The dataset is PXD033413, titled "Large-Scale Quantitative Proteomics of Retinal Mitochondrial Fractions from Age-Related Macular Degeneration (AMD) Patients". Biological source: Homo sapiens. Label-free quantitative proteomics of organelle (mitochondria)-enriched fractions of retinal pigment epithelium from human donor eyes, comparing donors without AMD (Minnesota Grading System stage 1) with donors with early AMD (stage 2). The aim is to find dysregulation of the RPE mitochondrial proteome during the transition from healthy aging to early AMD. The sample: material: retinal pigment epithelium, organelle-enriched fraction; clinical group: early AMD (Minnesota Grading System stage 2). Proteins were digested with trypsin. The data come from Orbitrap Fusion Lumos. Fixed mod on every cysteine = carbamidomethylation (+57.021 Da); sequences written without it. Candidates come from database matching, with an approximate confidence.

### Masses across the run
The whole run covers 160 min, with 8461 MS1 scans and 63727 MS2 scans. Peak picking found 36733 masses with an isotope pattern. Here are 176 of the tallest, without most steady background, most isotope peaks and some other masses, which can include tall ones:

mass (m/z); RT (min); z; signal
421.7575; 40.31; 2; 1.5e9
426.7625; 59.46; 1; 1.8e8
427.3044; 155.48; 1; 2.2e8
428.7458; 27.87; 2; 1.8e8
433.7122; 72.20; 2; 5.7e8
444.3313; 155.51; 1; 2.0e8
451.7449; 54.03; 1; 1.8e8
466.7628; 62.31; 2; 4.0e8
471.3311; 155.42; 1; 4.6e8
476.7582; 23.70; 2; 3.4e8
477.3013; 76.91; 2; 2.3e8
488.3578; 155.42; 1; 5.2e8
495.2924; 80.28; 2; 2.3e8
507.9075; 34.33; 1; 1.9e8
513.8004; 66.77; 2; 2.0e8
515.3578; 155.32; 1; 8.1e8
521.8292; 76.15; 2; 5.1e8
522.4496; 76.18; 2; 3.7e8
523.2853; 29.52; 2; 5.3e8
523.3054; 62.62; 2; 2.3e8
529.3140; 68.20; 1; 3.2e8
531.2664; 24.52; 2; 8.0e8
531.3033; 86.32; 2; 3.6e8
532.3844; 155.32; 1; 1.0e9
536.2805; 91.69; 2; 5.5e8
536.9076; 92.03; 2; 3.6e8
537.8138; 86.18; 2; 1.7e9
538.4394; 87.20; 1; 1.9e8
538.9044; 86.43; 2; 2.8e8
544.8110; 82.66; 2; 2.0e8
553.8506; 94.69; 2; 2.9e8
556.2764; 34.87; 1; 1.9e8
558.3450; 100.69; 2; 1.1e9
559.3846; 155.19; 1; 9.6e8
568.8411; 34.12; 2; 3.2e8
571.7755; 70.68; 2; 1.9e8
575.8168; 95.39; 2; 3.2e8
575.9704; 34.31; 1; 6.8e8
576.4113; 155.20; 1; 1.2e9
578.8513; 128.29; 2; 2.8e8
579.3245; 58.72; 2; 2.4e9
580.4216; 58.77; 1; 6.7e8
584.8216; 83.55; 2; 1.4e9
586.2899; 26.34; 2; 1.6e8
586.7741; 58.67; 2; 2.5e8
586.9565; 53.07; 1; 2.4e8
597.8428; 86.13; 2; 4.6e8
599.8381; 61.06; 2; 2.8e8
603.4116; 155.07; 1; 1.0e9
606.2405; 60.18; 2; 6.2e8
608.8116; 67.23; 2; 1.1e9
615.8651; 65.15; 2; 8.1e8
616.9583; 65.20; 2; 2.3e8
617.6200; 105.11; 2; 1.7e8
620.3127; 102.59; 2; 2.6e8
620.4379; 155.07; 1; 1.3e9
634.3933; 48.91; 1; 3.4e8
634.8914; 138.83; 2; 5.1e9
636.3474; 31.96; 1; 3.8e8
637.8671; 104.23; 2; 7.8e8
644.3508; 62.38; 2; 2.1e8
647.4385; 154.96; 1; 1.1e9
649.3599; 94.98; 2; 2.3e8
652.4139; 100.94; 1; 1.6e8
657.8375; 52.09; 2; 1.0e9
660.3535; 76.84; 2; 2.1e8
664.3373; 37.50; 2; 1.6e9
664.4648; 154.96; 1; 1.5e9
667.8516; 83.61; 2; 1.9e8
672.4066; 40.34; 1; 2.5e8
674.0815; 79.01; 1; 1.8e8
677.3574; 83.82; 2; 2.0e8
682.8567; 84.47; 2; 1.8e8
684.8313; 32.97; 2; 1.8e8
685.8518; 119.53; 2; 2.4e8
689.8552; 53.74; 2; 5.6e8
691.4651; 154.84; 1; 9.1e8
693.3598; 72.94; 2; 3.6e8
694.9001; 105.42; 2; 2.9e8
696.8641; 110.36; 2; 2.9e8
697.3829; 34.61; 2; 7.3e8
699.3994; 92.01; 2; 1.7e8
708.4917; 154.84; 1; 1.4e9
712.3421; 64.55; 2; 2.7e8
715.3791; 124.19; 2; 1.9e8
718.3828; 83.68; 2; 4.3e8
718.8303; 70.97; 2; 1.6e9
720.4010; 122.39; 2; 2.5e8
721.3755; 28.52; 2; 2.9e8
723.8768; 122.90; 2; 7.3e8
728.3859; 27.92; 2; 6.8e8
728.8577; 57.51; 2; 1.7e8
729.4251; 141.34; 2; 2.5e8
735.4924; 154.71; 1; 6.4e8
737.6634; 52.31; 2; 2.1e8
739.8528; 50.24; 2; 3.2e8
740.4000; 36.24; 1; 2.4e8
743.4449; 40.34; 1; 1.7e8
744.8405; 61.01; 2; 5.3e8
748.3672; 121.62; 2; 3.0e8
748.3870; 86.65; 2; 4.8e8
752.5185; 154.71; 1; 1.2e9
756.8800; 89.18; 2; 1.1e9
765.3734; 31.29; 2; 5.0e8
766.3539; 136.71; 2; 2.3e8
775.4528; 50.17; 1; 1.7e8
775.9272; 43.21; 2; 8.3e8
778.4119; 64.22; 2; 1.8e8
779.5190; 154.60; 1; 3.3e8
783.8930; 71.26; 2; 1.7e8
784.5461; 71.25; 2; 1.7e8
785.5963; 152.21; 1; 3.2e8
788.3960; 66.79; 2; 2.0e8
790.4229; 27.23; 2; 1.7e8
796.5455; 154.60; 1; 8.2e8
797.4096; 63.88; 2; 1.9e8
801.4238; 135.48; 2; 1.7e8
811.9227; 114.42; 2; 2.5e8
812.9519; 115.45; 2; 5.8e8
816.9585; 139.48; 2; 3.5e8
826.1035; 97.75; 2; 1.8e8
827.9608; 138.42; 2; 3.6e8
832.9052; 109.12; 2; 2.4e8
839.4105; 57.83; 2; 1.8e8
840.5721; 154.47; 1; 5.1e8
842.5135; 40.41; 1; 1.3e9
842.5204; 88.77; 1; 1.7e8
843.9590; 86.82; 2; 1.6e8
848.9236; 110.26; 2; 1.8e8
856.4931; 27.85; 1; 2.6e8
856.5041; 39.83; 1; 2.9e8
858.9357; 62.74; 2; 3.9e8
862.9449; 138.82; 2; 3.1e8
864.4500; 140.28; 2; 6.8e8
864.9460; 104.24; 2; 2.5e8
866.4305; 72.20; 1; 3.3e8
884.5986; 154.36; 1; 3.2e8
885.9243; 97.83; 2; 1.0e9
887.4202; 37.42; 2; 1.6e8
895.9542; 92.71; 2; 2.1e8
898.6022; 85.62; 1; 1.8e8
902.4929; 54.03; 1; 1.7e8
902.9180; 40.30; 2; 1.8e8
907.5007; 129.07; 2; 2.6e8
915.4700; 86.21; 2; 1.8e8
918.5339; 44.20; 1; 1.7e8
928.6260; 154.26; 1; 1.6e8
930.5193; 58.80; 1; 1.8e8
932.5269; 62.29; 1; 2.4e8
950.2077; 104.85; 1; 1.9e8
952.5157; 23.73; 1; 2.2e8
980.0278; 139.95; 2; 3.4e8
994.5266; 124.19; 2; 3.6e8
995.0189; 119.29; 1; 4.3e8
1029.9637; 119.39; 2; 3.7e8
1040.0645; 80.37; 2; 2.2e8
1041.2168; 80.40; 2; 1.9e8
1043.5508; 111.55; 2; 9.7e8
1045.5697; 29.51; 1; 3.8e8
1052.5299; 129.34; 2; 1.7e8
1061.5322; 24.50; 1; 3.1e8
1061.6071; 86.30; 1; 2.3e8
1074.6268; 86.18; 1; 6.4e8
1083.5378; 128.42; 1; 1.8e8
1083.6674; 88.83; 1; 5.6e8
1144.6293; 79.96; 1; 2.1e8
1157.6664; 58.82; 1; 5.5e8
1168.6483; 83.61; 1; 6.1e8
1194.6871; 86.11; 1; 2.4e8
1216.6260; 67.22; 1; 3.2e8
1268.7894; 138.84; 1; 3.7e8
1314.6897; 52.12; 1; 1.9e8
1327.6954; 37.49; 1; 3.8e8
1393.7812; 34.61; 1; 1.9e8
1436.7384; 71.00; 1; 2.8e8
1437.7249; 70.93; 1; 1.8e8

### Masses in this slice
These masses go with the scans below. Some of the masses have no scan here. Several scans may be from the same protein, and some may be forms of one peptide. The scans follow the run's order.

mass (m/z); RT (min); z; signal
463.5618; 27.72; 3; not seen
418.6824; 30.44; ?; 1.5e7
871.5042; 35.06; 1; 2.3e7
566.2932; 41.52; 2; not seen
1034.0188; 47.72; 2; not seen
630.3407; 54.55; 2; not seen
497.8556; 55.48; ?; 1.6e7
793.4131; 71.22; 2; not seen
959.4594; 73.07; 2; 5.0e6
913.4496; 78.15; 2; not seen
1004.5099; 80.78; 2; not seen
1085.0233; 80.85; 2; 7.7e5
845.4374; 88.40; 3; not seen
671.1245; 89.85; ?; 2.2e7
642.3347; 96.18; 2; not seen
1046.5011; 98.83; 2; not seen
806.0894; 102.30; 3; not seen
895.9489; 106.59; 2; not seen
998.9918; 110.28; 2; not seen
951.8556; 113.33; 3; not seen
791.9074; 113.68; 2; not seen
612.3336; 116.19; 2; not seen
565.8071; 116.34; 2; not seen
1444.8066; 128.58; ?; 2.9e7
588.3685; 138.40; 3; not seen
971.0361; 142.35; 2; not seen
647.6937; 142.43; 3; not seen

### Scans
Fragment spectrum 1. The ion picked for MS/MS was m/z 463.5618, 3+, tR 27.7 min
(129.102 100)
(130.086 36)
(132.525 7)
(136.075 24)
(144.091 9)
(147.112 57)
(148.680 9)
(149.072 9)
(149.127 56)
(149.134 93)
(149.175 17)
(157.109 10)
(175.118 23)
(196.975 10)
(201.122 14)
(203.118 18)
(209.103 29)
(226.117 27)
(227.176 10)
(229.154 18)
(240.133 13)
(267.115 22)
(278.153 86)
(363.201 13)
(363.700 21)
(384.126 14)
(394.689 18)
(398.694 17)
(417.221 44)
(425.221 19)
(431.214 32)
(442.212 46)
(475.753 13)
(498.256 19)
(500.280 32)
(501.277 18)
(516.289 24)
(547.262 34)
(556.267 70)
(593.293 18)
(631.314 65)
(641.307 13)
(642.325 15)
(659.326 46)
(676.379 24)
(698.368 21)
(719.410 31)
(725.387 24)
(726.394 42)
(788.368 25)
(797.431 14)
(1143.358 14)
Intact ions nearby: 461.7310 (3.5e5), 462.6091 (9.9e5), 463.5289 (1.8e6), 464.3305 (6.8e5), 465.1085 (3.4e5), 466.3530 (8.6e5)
Call: RPGNFSHSLDMK - 99%
Fragment matches:
147.112  y1
278.153  y2
593.293  y5
425.221  b4
659.326  b6
398.694  b7(2+)
442.212  b8(2+)
556.267  b10(2+)
129.102  y1-H2O
130.086  y1-NH3
641.307  b6-H2O
547.262  b10-H2O(2+)

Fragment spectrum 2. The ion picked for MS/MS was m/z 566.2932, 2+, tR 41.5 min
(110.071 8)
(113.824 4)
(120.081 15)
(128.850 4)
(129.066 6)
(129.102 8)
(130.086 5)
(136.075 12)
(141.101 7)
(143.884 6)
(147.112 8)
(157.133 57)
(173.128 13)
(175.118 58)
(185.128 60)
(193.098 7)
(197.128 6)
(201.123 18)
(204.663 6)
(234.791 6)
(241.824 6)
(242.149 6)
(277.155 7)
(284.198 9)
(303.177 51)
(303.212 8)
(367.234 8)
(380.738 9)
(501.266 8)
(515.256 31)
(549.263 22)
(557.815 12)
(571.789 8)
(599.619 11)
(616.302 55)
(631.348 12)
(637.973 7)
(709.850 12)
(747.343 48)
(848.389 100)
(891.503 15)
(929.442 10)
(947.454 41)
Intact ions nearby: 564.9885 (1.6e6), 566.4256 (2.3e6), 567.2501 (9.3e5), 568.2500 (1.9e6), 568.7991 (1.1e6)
Call: ALVTMTPDQR - 99%
Fragment matches:
175.118  y1
303.177  y2
515.256  y4
616.302  y5
747.343  y6
848.389  y7
947.454  y8
185.128  b2
284.198  b3
929.442  y8-H2O
367.234  b4-H2O
157.133  a2
173.128  int. VT-CO
201.123  int. VT

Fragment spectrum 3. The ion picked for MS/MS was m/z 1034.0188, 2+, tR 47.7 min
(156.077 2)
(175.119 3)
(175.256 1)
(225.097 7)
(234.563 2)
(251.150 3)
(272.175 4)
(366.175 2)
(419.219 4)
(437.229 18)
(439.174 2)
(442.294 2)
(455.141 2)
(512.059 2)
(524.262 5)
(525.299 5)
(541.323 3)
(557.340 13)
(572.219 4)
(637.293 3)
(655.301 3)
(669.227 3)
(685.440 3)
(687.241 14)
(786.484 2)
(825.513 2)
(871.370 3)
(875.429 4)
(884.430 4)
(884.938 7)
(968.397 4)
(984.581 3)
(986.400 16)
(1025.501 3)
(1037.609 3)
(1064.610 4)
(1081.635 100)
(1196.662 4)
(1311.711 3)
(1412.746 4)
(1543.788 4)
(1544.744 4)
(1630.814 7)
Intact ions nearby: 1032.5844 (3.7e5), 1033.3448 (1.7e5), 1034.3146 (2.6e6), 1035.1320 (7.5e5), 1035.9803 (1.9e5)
Call: WLHSMTDDPPTTKPLTAR - 99%
Fragment matches:
175.119  y1
557.340  y5
685.440  y6
786.484  y7
984.581  y9
1081.635  y10
541.323  y10(2+)
1196.662  y11
1412.746  y13
1543.788  y14
1630.814  y15
884.430  y16(2+)
437.229  b3
524.262  b4
655.301  b5
871.370  b7
986.400  b8
1064.610  y10-NH3
875.429  y16-H2O(2+)
419.219  b3-H2O
637.293  b5-H2O
968.397  b8-H2O
272.175  a2
1025.501  prec-NH3(2+)
225.097  int. HS
251.150  int. LH
525.299  int. PPTTK
884.938  y16(2+) iso1

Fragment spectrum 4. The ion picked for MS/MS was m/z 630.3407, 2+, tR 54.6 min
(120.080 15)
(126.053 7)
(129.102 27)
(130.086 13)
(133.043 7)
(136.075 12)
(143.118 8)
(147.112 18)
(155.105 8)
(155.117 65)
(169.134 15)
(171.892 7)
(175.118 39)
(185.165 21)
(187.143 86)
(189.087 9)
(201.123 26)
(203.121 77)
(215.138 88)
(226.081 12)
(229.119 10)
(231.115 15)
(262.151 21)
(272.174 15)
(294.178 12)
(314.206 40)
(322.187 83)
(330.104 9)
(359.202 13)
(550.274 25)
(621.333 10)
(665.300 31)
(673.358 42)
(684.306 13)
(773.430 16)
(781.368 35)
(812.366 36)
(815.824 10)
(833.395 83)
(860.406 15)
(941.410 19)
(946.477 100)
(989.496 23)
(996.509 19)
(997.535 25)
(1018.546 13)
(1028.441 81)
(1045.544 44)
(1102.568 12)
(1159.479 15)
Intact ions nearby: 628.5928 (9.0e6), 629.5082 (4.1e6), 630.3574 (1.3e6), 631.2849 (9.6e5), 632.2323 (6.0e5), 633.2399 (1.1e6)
Call: TLVLCSVQSPR - 99%
Fragment matches:
175.118  y1
272.174  y2
359.202  y3
673.358  y6
833.395  y7
946.477  y8
1045.544  y9
215.138  b2
314.206  b3
773.430  b7
187.143  a2
621.333  prec-H2O(2+)
133.043  immonium C(cam)

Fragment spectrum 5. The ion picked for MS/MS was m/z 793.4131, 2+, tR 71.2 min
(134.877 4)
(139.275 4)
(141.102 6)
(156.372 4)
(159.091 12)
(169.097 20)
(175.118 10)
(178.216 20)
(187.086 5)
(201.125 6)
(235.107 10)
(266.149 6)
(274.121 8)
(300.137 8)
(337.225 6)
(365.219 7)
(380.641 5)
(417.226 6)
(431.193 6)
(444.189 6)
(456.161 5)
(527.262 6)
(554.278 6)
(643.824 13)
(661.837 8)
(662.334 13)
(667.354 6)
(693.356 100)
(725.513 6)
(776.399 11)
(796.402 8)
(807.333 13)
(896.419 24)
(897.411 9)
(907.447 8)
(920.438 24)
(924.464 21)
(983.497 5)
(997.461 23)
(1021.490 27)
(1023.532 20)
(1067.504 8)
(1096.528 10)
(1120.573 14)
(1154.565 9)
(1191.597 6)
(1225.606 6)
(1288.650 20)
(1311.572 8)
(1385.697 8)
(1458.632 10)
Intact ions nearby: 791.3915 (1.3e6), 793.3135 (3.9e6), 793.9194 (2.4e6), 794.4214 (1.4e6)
Call: VTPPAVTGSPEFERV - 99%
Fragment matches:
776.399  y6
920.438  y8
1021.490  y9
1120.573  y10
1191.597  y11
1288.650  y12
1385.697  y13
693.356  y13(2+)
201.125  b2
266.149  int. PPA
365.219  int. PPAV

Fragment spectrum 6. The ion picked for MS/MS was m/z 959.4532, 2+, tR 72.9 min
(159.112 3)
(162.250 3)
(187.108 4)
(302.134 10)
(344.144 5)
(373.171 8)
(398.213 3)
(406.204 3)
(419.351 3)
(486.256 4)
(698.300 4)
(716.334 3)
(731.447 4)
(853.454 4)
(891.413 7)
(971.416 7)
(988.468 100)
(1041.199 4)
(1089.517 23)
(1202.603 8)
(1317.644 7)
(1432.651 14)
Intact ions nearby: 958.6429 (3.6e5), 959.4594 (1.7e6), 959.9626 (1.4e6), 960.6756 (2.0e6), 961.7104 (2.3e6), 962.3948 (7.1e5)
Call: SVDALDDLTPPSTAESGSR - 99%
Fragment matches:
406.204  y4
891.413  y9
988.468  y10
1089.517  y11
1202.603  y12
1432.651  y14
187.108  b2
302.134  b3
373.171  b4
486.256  b5
698.300  b7-H2O
159.112  a2
344.144  int. LDD

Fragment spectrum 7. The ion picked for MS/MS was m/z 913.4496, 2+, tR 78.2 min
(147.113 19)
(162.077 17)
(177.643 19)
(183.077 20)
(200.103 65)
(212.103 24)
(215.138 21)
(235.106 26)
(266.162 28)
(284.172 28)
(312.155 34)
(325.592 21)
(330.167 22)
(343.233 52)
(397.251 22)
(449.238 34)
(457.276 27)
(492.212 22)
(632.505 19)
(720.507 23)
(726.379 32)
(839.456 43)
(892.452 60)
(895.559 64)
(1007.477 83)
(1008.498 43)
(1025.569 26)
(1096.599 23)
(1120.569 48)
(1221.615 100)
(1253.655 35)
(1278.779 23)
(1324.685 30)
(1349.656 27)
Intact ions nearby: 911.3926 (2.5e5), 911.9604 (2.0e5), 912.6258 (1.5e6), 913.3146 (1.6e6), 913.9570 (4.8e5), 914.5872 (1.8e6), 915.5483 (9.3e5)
Call: LTDFQTLDGSQYNPVK - 99%
Fragment matches:
147.113  y1
343.233  y3
457.276  y4
892.452  y8
1007.477  y9
1120.569  y10
1221.615  y11
1349.656  y12
215.138  b2
330.167  b3
312.155  b3-H2O
212.103  int. NP
492.212  int. TDFQ

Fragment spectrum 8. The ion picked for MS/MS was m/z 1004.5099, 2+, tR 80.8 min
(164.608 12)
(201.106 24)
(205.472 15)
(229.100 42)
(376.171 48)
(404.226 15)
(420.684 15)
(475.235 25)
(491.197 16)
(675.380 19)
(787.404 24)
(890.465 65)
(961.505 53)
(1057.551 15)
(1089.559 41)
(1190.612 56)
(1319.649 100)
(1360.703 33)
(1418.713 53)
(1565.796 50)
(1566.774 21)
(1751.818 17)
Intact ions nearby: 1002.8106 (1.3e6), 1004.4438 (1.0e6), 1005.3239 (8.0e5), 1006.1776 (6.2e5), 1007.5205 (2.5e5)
Call: LTPMFVETQASQGTLQTR - 99%
Fragment matches:
404.226  y3
675.380  y6
890.465  y8
961.505  y9
1089.559  y10
1190.612  y11
1319.649  y12
1418.713  y13
1565.796  y14
201.106  int. PM-CO
229.100  int. PM
376.171  int. PMF
475.235  int. PMFV

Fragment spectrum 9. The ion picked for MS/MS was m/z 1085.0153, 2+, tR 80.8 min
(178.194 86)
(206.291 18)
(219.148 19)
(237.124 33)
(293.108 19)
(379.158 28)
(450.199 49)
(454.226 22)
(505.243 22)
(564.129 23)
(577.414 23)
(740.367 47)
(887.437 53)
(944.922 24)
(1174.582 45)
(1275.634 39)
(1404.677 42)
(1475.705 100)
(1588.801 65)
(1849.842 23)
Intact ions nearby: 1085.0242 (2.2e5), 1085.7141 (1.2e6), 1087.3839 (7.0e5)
Call: TYNAMLAETSTVFHQNDVK - 99%
Fragment matches:
740.367  y6
887.437  y7
1174.582  y10
1275.634  y11
1404.677  y12
1475.705  y13
1588.801  y14
379.158  b3
450.199  b4
237.124  a2

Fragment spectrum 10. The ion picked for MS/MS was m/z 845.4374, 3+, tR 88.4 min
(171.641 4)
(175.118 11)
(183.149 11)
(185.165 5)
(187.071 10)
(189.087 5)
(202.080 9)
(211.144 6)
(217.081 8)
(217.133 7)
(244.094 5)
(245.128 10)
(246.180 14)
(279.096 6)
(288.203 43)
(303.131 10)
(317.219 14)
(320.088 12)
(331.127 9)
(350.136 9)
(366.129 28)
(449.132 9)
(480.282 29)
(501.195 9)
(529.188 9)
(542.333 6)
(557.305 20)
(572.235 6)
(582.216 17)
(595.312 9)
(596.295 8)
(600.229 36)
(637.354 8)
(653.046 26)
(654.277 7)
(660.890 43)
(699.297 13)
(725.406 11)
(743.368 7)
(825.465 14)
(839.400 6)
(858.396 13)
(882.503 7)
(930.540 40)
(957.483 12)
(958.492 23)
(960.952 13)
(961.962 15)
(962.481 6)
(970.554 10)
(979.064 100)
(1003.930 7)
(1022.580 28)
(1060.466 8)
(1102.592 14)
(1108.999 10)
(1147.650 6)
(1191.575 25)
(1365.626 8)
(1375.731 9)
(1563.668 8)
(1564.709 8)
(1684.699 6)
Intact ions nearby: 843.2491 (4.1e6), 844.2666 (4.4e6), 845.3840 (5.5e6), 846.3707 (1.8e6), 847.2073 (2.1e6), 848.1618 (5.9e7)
Call: SGGECSPPLTVEPPVRPLSATLNR - 90%
Fragment matches:
175.118  y1
660.890  y12(2+)
725.406  y13(2+)
825.465  y15(2+)
930.540  y17(2+)
979.064  y18(2+)
1022.580  y19(2+)
1102.592  y20(2+)
202.080  b3
331.127  b4
557.305  y5-NH3
970.554  y18-NH3(2+)
303.131  a4
244.094  int. GGE
637.354  int. PPLTVE

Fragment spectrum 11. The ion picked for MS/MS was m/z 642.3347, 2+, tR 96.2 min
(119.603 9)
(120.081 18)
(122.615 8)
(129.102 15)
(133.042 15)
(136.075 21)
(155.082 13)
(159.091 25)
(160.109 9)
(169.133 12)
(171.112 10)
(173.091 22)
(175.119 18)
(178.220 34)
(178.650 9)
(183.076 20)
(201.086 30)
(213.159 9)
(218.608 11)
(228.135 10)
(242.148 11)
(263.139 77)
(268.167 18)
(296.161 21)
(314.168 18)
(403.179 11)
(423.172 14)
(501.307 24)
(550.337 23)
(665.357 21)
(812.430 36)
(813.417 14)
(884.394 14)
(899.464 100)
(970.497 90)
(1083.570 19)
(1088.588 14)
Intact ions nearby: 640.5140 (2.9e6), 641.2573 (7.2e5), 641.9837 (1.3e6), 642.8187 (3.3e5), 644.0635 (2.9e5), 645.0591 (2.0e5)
Call: EALASFDYIVR - 99%
Fragment matches:
175.119  y1
550.337  y4
665.357  y5
812.430  y6
899.464  y7
970.497  y8
1083.570  y9
201.086  b2
314.168  b3
183.076  b2-H2O
296.161  b3-H2O
173.091  a2
213.159  int. IV
120.081  immonium F
136.075  immonium Y

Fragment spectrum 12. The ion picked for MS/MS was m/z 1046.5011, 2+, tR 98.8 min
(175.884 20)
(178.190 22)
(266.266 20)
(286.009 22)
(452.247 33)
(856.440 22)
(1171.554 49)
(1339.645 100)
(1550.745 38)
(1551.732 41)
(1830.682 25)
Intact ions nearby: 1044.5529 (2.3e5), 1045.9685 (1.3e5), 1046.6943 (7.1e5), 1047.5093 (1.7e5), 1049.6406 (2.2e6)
Call: ALQDNPNPAGEESGFLSFAK - 90%
Fragment matches:
452.247  y4
1171.554  y11
1339.645  y13
1550.745  y15

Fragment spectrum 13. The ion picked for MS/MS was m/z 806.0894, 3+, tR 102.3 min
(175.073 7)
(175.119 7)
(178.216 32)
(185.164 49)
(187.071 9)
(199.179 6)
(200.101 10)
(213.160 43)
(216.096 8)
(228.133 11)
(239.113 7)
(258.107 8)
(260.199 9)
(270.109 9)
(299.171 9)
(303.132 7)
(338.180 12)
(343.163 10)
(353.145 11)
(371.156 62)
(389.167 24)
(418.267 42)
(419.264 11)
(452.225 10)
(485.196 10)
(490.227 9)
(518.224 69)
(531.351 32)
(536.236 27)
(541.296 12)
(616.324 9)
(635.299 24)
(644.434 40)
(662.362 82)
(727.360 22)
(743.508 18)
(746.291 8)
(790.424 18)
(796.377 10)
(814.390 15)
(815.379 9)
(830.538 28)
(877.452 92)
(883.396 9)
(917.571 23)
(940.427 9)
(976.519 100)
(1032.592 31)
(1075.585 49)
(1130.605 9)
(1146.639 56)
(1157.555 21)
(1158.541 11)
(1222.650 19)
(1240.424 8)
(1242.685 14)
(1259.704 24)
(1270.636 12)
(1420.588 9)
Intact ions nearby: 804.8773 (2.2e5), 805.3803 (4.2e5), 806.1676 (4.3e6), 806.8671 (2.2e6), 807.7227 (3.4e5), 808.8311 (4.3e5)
Call: LVAQEGESSQQLNDSSVIISALK - 99%
Fragment matches:
260.199  y2
418.267  y4
531.351  y5
644.434  y6
743.508  y7
830.538  y8
917.571  y9
1032.592  y10
1146.639  y11
1259.704  y12
213.160  b2
541.296  b5
727.360  b7
814.390  b8
1157.555  b11
1270.636  b12
1242.685  y12-NH3
796.377  b8-H2O
185.164  a2
299.171  int. VAQ
303.132  int. SSQ
343.163  int. LND
389.167  int. DSSV

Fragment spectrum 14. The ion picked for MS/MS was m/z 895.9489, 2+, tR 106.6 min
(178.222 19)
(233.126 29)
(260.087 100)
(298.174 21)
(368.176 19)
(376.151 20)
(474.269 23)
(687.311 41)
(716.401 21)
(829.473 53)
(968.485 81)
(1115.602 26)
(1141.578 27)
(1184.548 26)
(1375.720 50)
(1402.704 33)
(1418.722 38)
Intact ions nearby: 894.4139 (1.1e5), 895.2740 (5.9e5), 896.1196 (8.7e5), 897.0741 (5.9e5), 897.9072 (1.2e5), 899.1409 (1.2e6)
Call: SGDLPYDGRLLEEAVR isolated at M+1 - 55%
Fragment matches:
474.269  y4
716.401  y6
829.473  y7
260.087  b3
376.151  int. PYD

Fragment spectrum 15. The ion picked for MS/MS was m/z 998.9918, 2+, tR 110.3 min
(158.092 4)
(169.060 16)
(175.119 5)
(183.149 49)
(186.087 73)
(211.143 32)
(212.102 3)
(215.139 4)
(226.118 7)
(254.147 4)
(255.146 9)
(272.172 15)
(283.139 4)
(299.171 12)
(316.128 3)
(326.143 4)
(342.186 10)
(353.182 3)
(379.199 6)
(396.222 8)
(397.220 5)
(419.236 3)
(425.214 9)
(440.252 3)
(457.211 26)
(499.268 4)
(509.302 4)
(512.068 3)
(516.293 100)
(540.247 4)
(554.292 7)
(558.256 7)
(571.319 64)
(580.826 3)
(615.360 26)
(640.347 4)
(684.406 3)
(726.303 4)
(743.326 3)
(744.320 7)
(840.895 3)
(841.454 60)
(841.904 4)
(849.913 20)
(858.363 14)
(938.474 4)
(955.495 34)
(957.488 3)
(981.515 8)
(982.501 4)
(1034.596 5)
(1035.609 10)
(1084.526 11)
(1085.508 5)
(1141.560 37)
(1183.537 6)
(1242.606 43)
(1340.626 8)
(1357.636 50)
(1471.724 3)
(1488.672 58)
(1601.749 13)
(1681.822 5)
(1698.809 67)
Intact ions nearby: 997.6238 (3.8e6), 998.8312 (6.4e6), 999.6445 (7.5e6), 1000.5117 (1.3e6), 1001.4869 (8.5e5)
Call: ANIPIMDTGENPEVPFPR - 99%
Fragment matches:
175.119  y1
272.172  y2
419.236  y3
516.293  y4
615.360  y5
841.454  y7
955.495  y8
1141.560  y10
1242.606  y11
1357.636  y12
1488.672  y13
1601.749  y14
1698.809  y15
849.913  y15(2+)
186.087  b2
299.171  b3
396.222  b4
509.302  b5
640.347  b6
255.146  y2-NH3
499.268  y4-NH3
938.474  y8-NH3
840.895  y15-H2O(2+)
169.060  b2-NH3
379.199  b4-NH3
158.092  a2
183.149  int. IP-CO
211.143  int. IP
212.102  int. NP
342.186  int. PIM
457.211  int. PIMD
558.256  int. PIMDT

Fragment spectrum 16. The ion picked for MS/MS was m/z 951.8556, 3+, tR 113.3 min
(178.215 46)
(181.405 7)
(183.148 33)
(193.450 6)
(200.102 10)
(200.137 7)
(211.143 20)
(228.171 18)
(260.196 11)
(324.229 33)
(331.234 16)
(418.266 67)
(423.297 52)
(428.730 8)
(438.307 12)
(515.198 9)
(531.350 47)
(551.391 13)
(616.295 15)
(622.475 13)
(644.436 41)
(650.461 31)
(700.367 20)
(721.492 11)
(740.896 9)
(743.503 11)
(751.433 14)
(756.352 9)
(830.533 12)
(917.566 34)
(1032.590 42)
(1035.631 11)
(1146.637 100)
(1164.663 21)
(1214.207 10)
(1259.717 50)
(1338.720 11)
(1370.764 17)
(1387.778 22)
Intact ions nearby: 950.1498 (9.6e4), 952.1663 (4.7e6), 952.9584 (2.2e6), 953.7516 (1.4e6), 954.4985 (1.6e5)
Compared with scan 13, this peptide measures about 437.30 Da heavier. The peaks in common include that scan's y5, y6, y7, y8, y9, y10, y11 and y12. Moved by the same mass: that scan's b2 to 650.461 (b6 here), b7 to 1164.663 (b11 here).
Call: KVPILVAQEGESSQQLNDSSVIISALK - 99%
Fragment matches:
260.196  y2
331.234  y3
418.266  y4
531.350  y5
644.436  y6
743.503  y7
830.533  y8
917.566  y9
1032.590  y10
1146.637  y11
1259.717  y12
1387.778  y13
228.171  b2
438.307  b4
551.391  b5
650.461  b6
721.492  b7
1164.663  b11
1338.720  b13
1370.764  y13-NH3
211.143  b2-NH3
200.102  int. AQ
324.229  int. PIL
423.297  int. VPIL

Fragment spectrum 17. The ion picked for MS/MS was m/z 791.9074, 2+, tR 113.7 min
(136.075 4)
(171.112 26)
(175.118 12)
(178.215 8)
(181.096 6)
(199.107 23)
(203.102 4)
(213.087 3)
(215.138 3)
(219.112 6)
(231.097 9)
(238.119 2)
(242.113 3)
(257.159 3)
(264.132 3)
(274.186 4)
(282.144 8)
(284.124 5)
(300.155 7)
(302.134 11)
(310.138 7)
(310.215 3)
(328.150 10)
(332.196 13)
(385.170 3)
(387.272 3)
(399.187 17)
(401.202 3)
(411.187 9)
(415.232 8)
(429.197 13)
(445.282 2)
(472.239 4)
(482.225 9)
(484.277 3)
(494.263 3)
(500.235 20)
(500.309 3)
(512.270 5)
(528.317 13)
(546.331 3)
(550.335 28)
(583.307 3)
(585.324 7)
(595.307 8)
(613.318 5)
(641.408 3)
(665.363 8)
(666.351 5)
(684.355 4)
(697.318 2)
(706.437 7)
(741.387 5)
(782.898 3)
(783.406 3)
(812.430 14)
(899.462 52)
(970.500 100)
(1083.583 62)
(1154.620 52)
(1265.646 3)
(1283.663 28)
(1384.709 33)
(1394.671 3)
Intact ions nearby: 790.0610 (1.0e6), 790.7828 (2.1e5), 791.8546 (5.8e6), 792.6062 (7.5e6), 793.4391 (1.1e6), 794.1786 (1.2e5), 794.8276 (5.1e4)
Relative to scan 11, this peptide measures about 299.15 Da heavier. Shared peaks include that scan's y1, y4, y5, y6, y7, y8 and y9. Shifted by that mass: scan 11's b2 to 500.235 (b5 here), b3 to 613.318 (b6 here).
Call: TPTEALASFDYIVR - 99%
Fragment matches:
175.118  y1
274.186  y2
387.272  y3
550.335  y4
665.363  y5
812.430  y6
899.462  y7
970.500  y8
1083.583  y9
1154.620  y10
1283.663  y11
1384.709  y12
741.387  y13(2+)
199.107  b2
300.155  b3
429.197  b4
500.235  b5
613.318  b6
684.355  b7
257.159  y2-NH3
1265.646  y11-H2O
181.096  b2-H2O
282.144  b3-H2O
411.187  b4-H2O
482.225  b5-H2O
595.307  b6-H2O
666.351  b7-H2O
171.112  a2
401.202  a4
472.239  a5
585.324  a6
782.898  prec-H2O(2+)
203.102  int. TE-CO
213.087  int. TE-H2O
231.097  int. TE
284.124  int. TEA-H2O
302.134  int. TEA
310.138  int. PTE-H2O
328.150  int. PTE
399.187  int. PTEA
512.270  int. PTEAL
583.307  int. PTEALA
136.075  immonium Y
783.406  prec-H2O(2+) iso1

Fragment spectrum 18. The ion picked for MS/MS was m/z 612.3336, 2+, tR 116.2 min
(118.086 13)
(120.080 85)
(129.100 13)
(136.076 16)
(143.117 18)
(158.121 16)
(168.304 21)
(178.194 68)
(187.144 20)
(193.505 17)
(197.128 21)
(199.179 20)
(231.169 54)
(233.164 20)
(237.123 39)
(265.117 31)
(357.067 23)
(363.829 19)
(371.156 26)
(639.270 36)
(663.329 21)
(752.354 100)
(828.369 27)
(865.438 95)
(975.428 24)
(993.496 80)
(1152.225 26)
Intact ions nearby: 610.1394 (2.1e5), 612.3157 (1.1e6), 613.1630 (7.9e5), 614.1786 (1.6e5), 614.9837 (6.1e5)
Call: DTLHGDIIQLV - 99%
Fragment matches:
118.086  y1
231.169  y2
639.270  b6
752.354  b7
865.438  b8
993.496  b9

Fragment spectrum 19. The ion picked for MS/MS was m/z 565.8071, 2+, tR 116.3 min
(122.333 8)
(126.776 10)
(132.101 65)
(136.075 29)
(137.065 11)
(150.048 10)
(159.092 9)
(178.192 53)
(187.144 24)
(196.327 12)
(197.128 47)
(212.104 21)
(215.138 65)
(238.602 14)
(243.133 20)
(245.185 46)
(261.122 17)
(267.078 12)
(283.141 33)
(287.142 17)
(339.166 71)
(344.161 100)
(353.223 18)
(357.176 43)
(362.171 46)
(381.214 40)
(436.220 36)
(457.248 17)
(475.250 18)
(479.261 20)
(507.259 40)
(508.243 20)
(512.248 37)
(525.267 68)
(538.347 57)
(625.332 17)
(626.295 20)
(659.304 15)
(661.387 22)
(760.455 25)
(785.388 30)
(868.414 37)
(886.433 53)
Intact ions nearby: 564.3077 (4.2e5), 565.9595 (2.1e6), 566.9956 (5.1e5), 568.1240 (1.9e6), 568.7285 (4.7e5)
Call: EINPAPYTII - 99%
Fragment matches:
132.101  y1
245.185  y2
243.133  b2
357.176  b3
525.267  b5
785.388  b7
886.433  b8
339.166  b3-H2O
436.220  b4-H2O
507.259  b5-H2O
508.243  b5-NH3
868.414  b8-H2O
215.138  a2
212.104  int. NP
261.122  int. PY
283.141  int. NPA
344.161  int. PYT-H2O
362.171  int. PYT
136.075  immonium Y

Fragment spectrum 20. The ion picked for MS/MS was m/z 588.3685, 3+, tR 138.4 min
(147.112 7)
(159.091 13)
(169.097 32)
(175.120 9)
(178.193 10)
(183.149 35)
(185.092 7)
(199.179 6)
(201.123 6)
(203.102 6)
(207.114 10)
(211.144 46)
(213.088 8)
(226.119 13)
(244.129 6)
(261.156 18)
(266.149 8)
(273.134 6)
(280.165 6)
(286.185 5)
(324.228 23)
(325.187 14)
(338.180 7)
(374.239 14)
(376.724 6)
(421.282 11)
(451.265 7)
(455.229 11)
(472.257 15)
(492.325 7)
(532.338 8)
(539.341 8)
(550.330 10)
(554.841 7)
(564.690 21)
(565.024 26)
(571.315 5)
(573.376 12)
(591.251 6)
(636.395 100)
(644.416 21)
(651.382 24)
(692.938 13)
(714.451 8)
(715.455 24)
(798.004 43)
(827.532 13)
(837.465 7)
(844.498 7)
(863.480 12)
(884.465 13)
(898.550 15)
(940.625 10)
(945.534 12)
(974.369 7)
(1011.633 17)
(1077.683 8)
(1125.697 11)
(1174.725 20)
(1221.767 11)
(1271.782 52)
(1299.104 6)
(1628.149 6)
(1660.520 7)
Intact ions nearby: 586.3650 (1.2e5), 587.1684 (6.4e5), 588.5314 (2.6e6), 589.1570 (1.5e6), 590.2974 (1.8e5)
Call: APPILPPHLLQVILNK - 99%
Fragment matches:
147.112  y1
261.156  y2
374.239  y3
714.451  y6
827.532  y7
940.625  y8
1077.683  y9
539.341  y9(2+)
1174.725  y10
1271.782  y11
636.395  y11(2+)
692.938  y12(2+)
798.004  y14(2+)
532.338  y14(3+)
564.690  y15(3+)
169.097  b2
266.149  b3
244.129  y2-NH3
324.228  int. PIL
421.282  int. PPIL
565.024  y15(3+) iso1

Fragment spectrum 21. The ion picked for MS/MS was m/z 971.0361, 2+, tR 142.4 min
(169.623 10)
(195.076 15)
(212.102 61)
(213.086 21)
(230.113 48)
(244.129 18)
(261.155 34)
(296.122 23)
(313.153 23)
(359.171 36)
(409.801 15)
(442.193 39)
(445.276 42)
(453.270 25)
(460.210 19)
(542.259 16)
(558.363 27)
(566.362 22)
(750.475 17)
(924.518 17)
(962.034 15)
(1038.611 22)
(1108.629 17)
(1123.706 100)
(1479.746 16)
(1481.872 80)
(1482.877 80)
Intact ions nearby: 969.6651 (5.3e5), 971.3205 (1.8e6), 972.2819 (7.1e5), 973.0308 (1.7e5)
Call: QTTEPNFPEILLIAINK - 90%
Fragment matches:
261.155  y2
445.276  y4
558.363  y5
1123.706  y10
1481.872  y13
230.113  b2
460.210  b4
244.129  y2-NH3
212.102  b2-H2O
213.086  b2-NH3
313.153  b3-H2O
442.193  b4-H2O
962.034  prec-H2O(2+)
359.171  int. PNF
453.270  int. PEIL
1482.877  y13 iso1

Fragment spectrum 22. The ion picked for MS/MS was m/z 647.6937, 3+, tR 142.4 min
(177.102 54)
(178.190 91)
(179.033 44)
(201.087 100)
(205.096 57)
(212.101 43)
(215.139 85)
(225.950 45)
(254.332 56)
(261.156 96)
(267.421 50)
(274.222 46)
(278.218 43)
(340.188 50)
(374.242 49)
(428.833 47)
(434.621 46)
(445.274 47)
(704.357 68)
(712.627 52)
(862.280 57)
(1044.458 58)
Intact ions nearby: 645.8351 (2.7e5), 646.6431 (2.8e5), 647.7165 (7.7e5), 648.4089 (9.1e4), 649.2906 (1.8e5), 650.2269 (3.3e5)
Call: QTTEPNFPEILLIAINK - 90%
Fragment matches:
261.156  y2
374.242  y3
445.274  y4
1044.458  b9
212.101  b2-H2O
340.188  int. PEI

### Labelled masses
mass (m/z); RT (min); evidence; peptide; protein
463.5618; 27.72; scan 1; RPGNFSHSLDMK; SLC33A1
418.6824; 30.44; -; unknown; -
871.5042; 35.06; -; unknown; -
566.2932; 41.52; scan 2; ALVTMTPDQR; MYO7A
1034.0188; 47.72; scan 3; WLHSMTDDPPTTKPLTAR; NDUFA12
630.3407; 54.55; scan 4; TLVLCSVQSPR; TMT1B
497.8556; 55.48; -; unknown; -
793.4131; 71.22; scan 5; VTPPAVTGSPEFERV; MGST2
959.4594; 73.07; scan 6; SVDALDDLTPPSTAESGSR; LSR
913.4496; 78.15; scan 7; LTDFQTLDGSQYNPVK; COASY
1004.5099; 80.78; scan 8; LTPMFVETQASQGTLQTR; PRKDC
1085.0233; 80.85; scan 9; TYNAMLAETSTVFHQNDVK; TMEM70
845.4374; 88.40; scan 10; SGGECSPPLTVEPPVRPLSATLNR; MIA3
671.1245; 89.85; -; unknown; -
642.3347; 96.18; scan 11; EALASFDYIVR; PTGES2
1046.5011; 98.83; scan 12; ALQDNPNPAGEESGFLSFAK; MYO7A
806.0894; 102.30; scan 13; LVAQEGESSQQLNDSSVIISALK; PTGES2
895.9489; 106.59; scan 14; SGDLPYDGRLLEEAVR isolated at M+1 (uncertain); LSR, if the peptide is right
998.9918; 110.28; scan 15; ANIPIMDTGENPEVPFPR; ATP6V0A1
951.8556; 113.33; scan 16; KVPILVAQEGESSQQLNDSSVIISALK; PTGES2
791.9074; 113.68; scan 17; TPTEALASFDYIVR; PTGES2
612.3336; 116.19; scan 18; DTLHGDIIQLV; MYO7A
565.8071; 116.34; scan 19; EINPAPYTII; ATP6V0A1 (or a close relative)
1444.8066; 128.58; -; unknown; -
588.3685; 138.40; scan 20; APPILPPHLLQVILNK; PRKAB1
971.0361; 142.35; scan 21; QTTEPNFPEILLIAINK; MYO7A
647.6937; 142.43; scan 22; QTTEPNFPEILLIAINK; MYO7A

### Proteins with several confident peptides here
- Scans 2, 12, 18, 21 and 22: 4 peptides of Unconventional myosin-VIIa (MYO7A, Q13402). These scans cover residues 571-581, 1610-1629, 1682-1691 and 2119-2135 of its 2215 residues.
- Scans 11, 13, 16 and 17: 4 peptides of Prostaglandin E synthase 2 (PTGES2, Q9H7Z7). These scans cover residues 147-173 and 253-266 of its 377 residues.
- Scans 15 and 19: 2 peptides of V-type proton ATPase 116 kDa subunit a 1 (ATP6V0A1, Q93050). These scans cover residues 75-92 and 388-397 of its 837 residues. 1 of the peptides could also come from a close relative.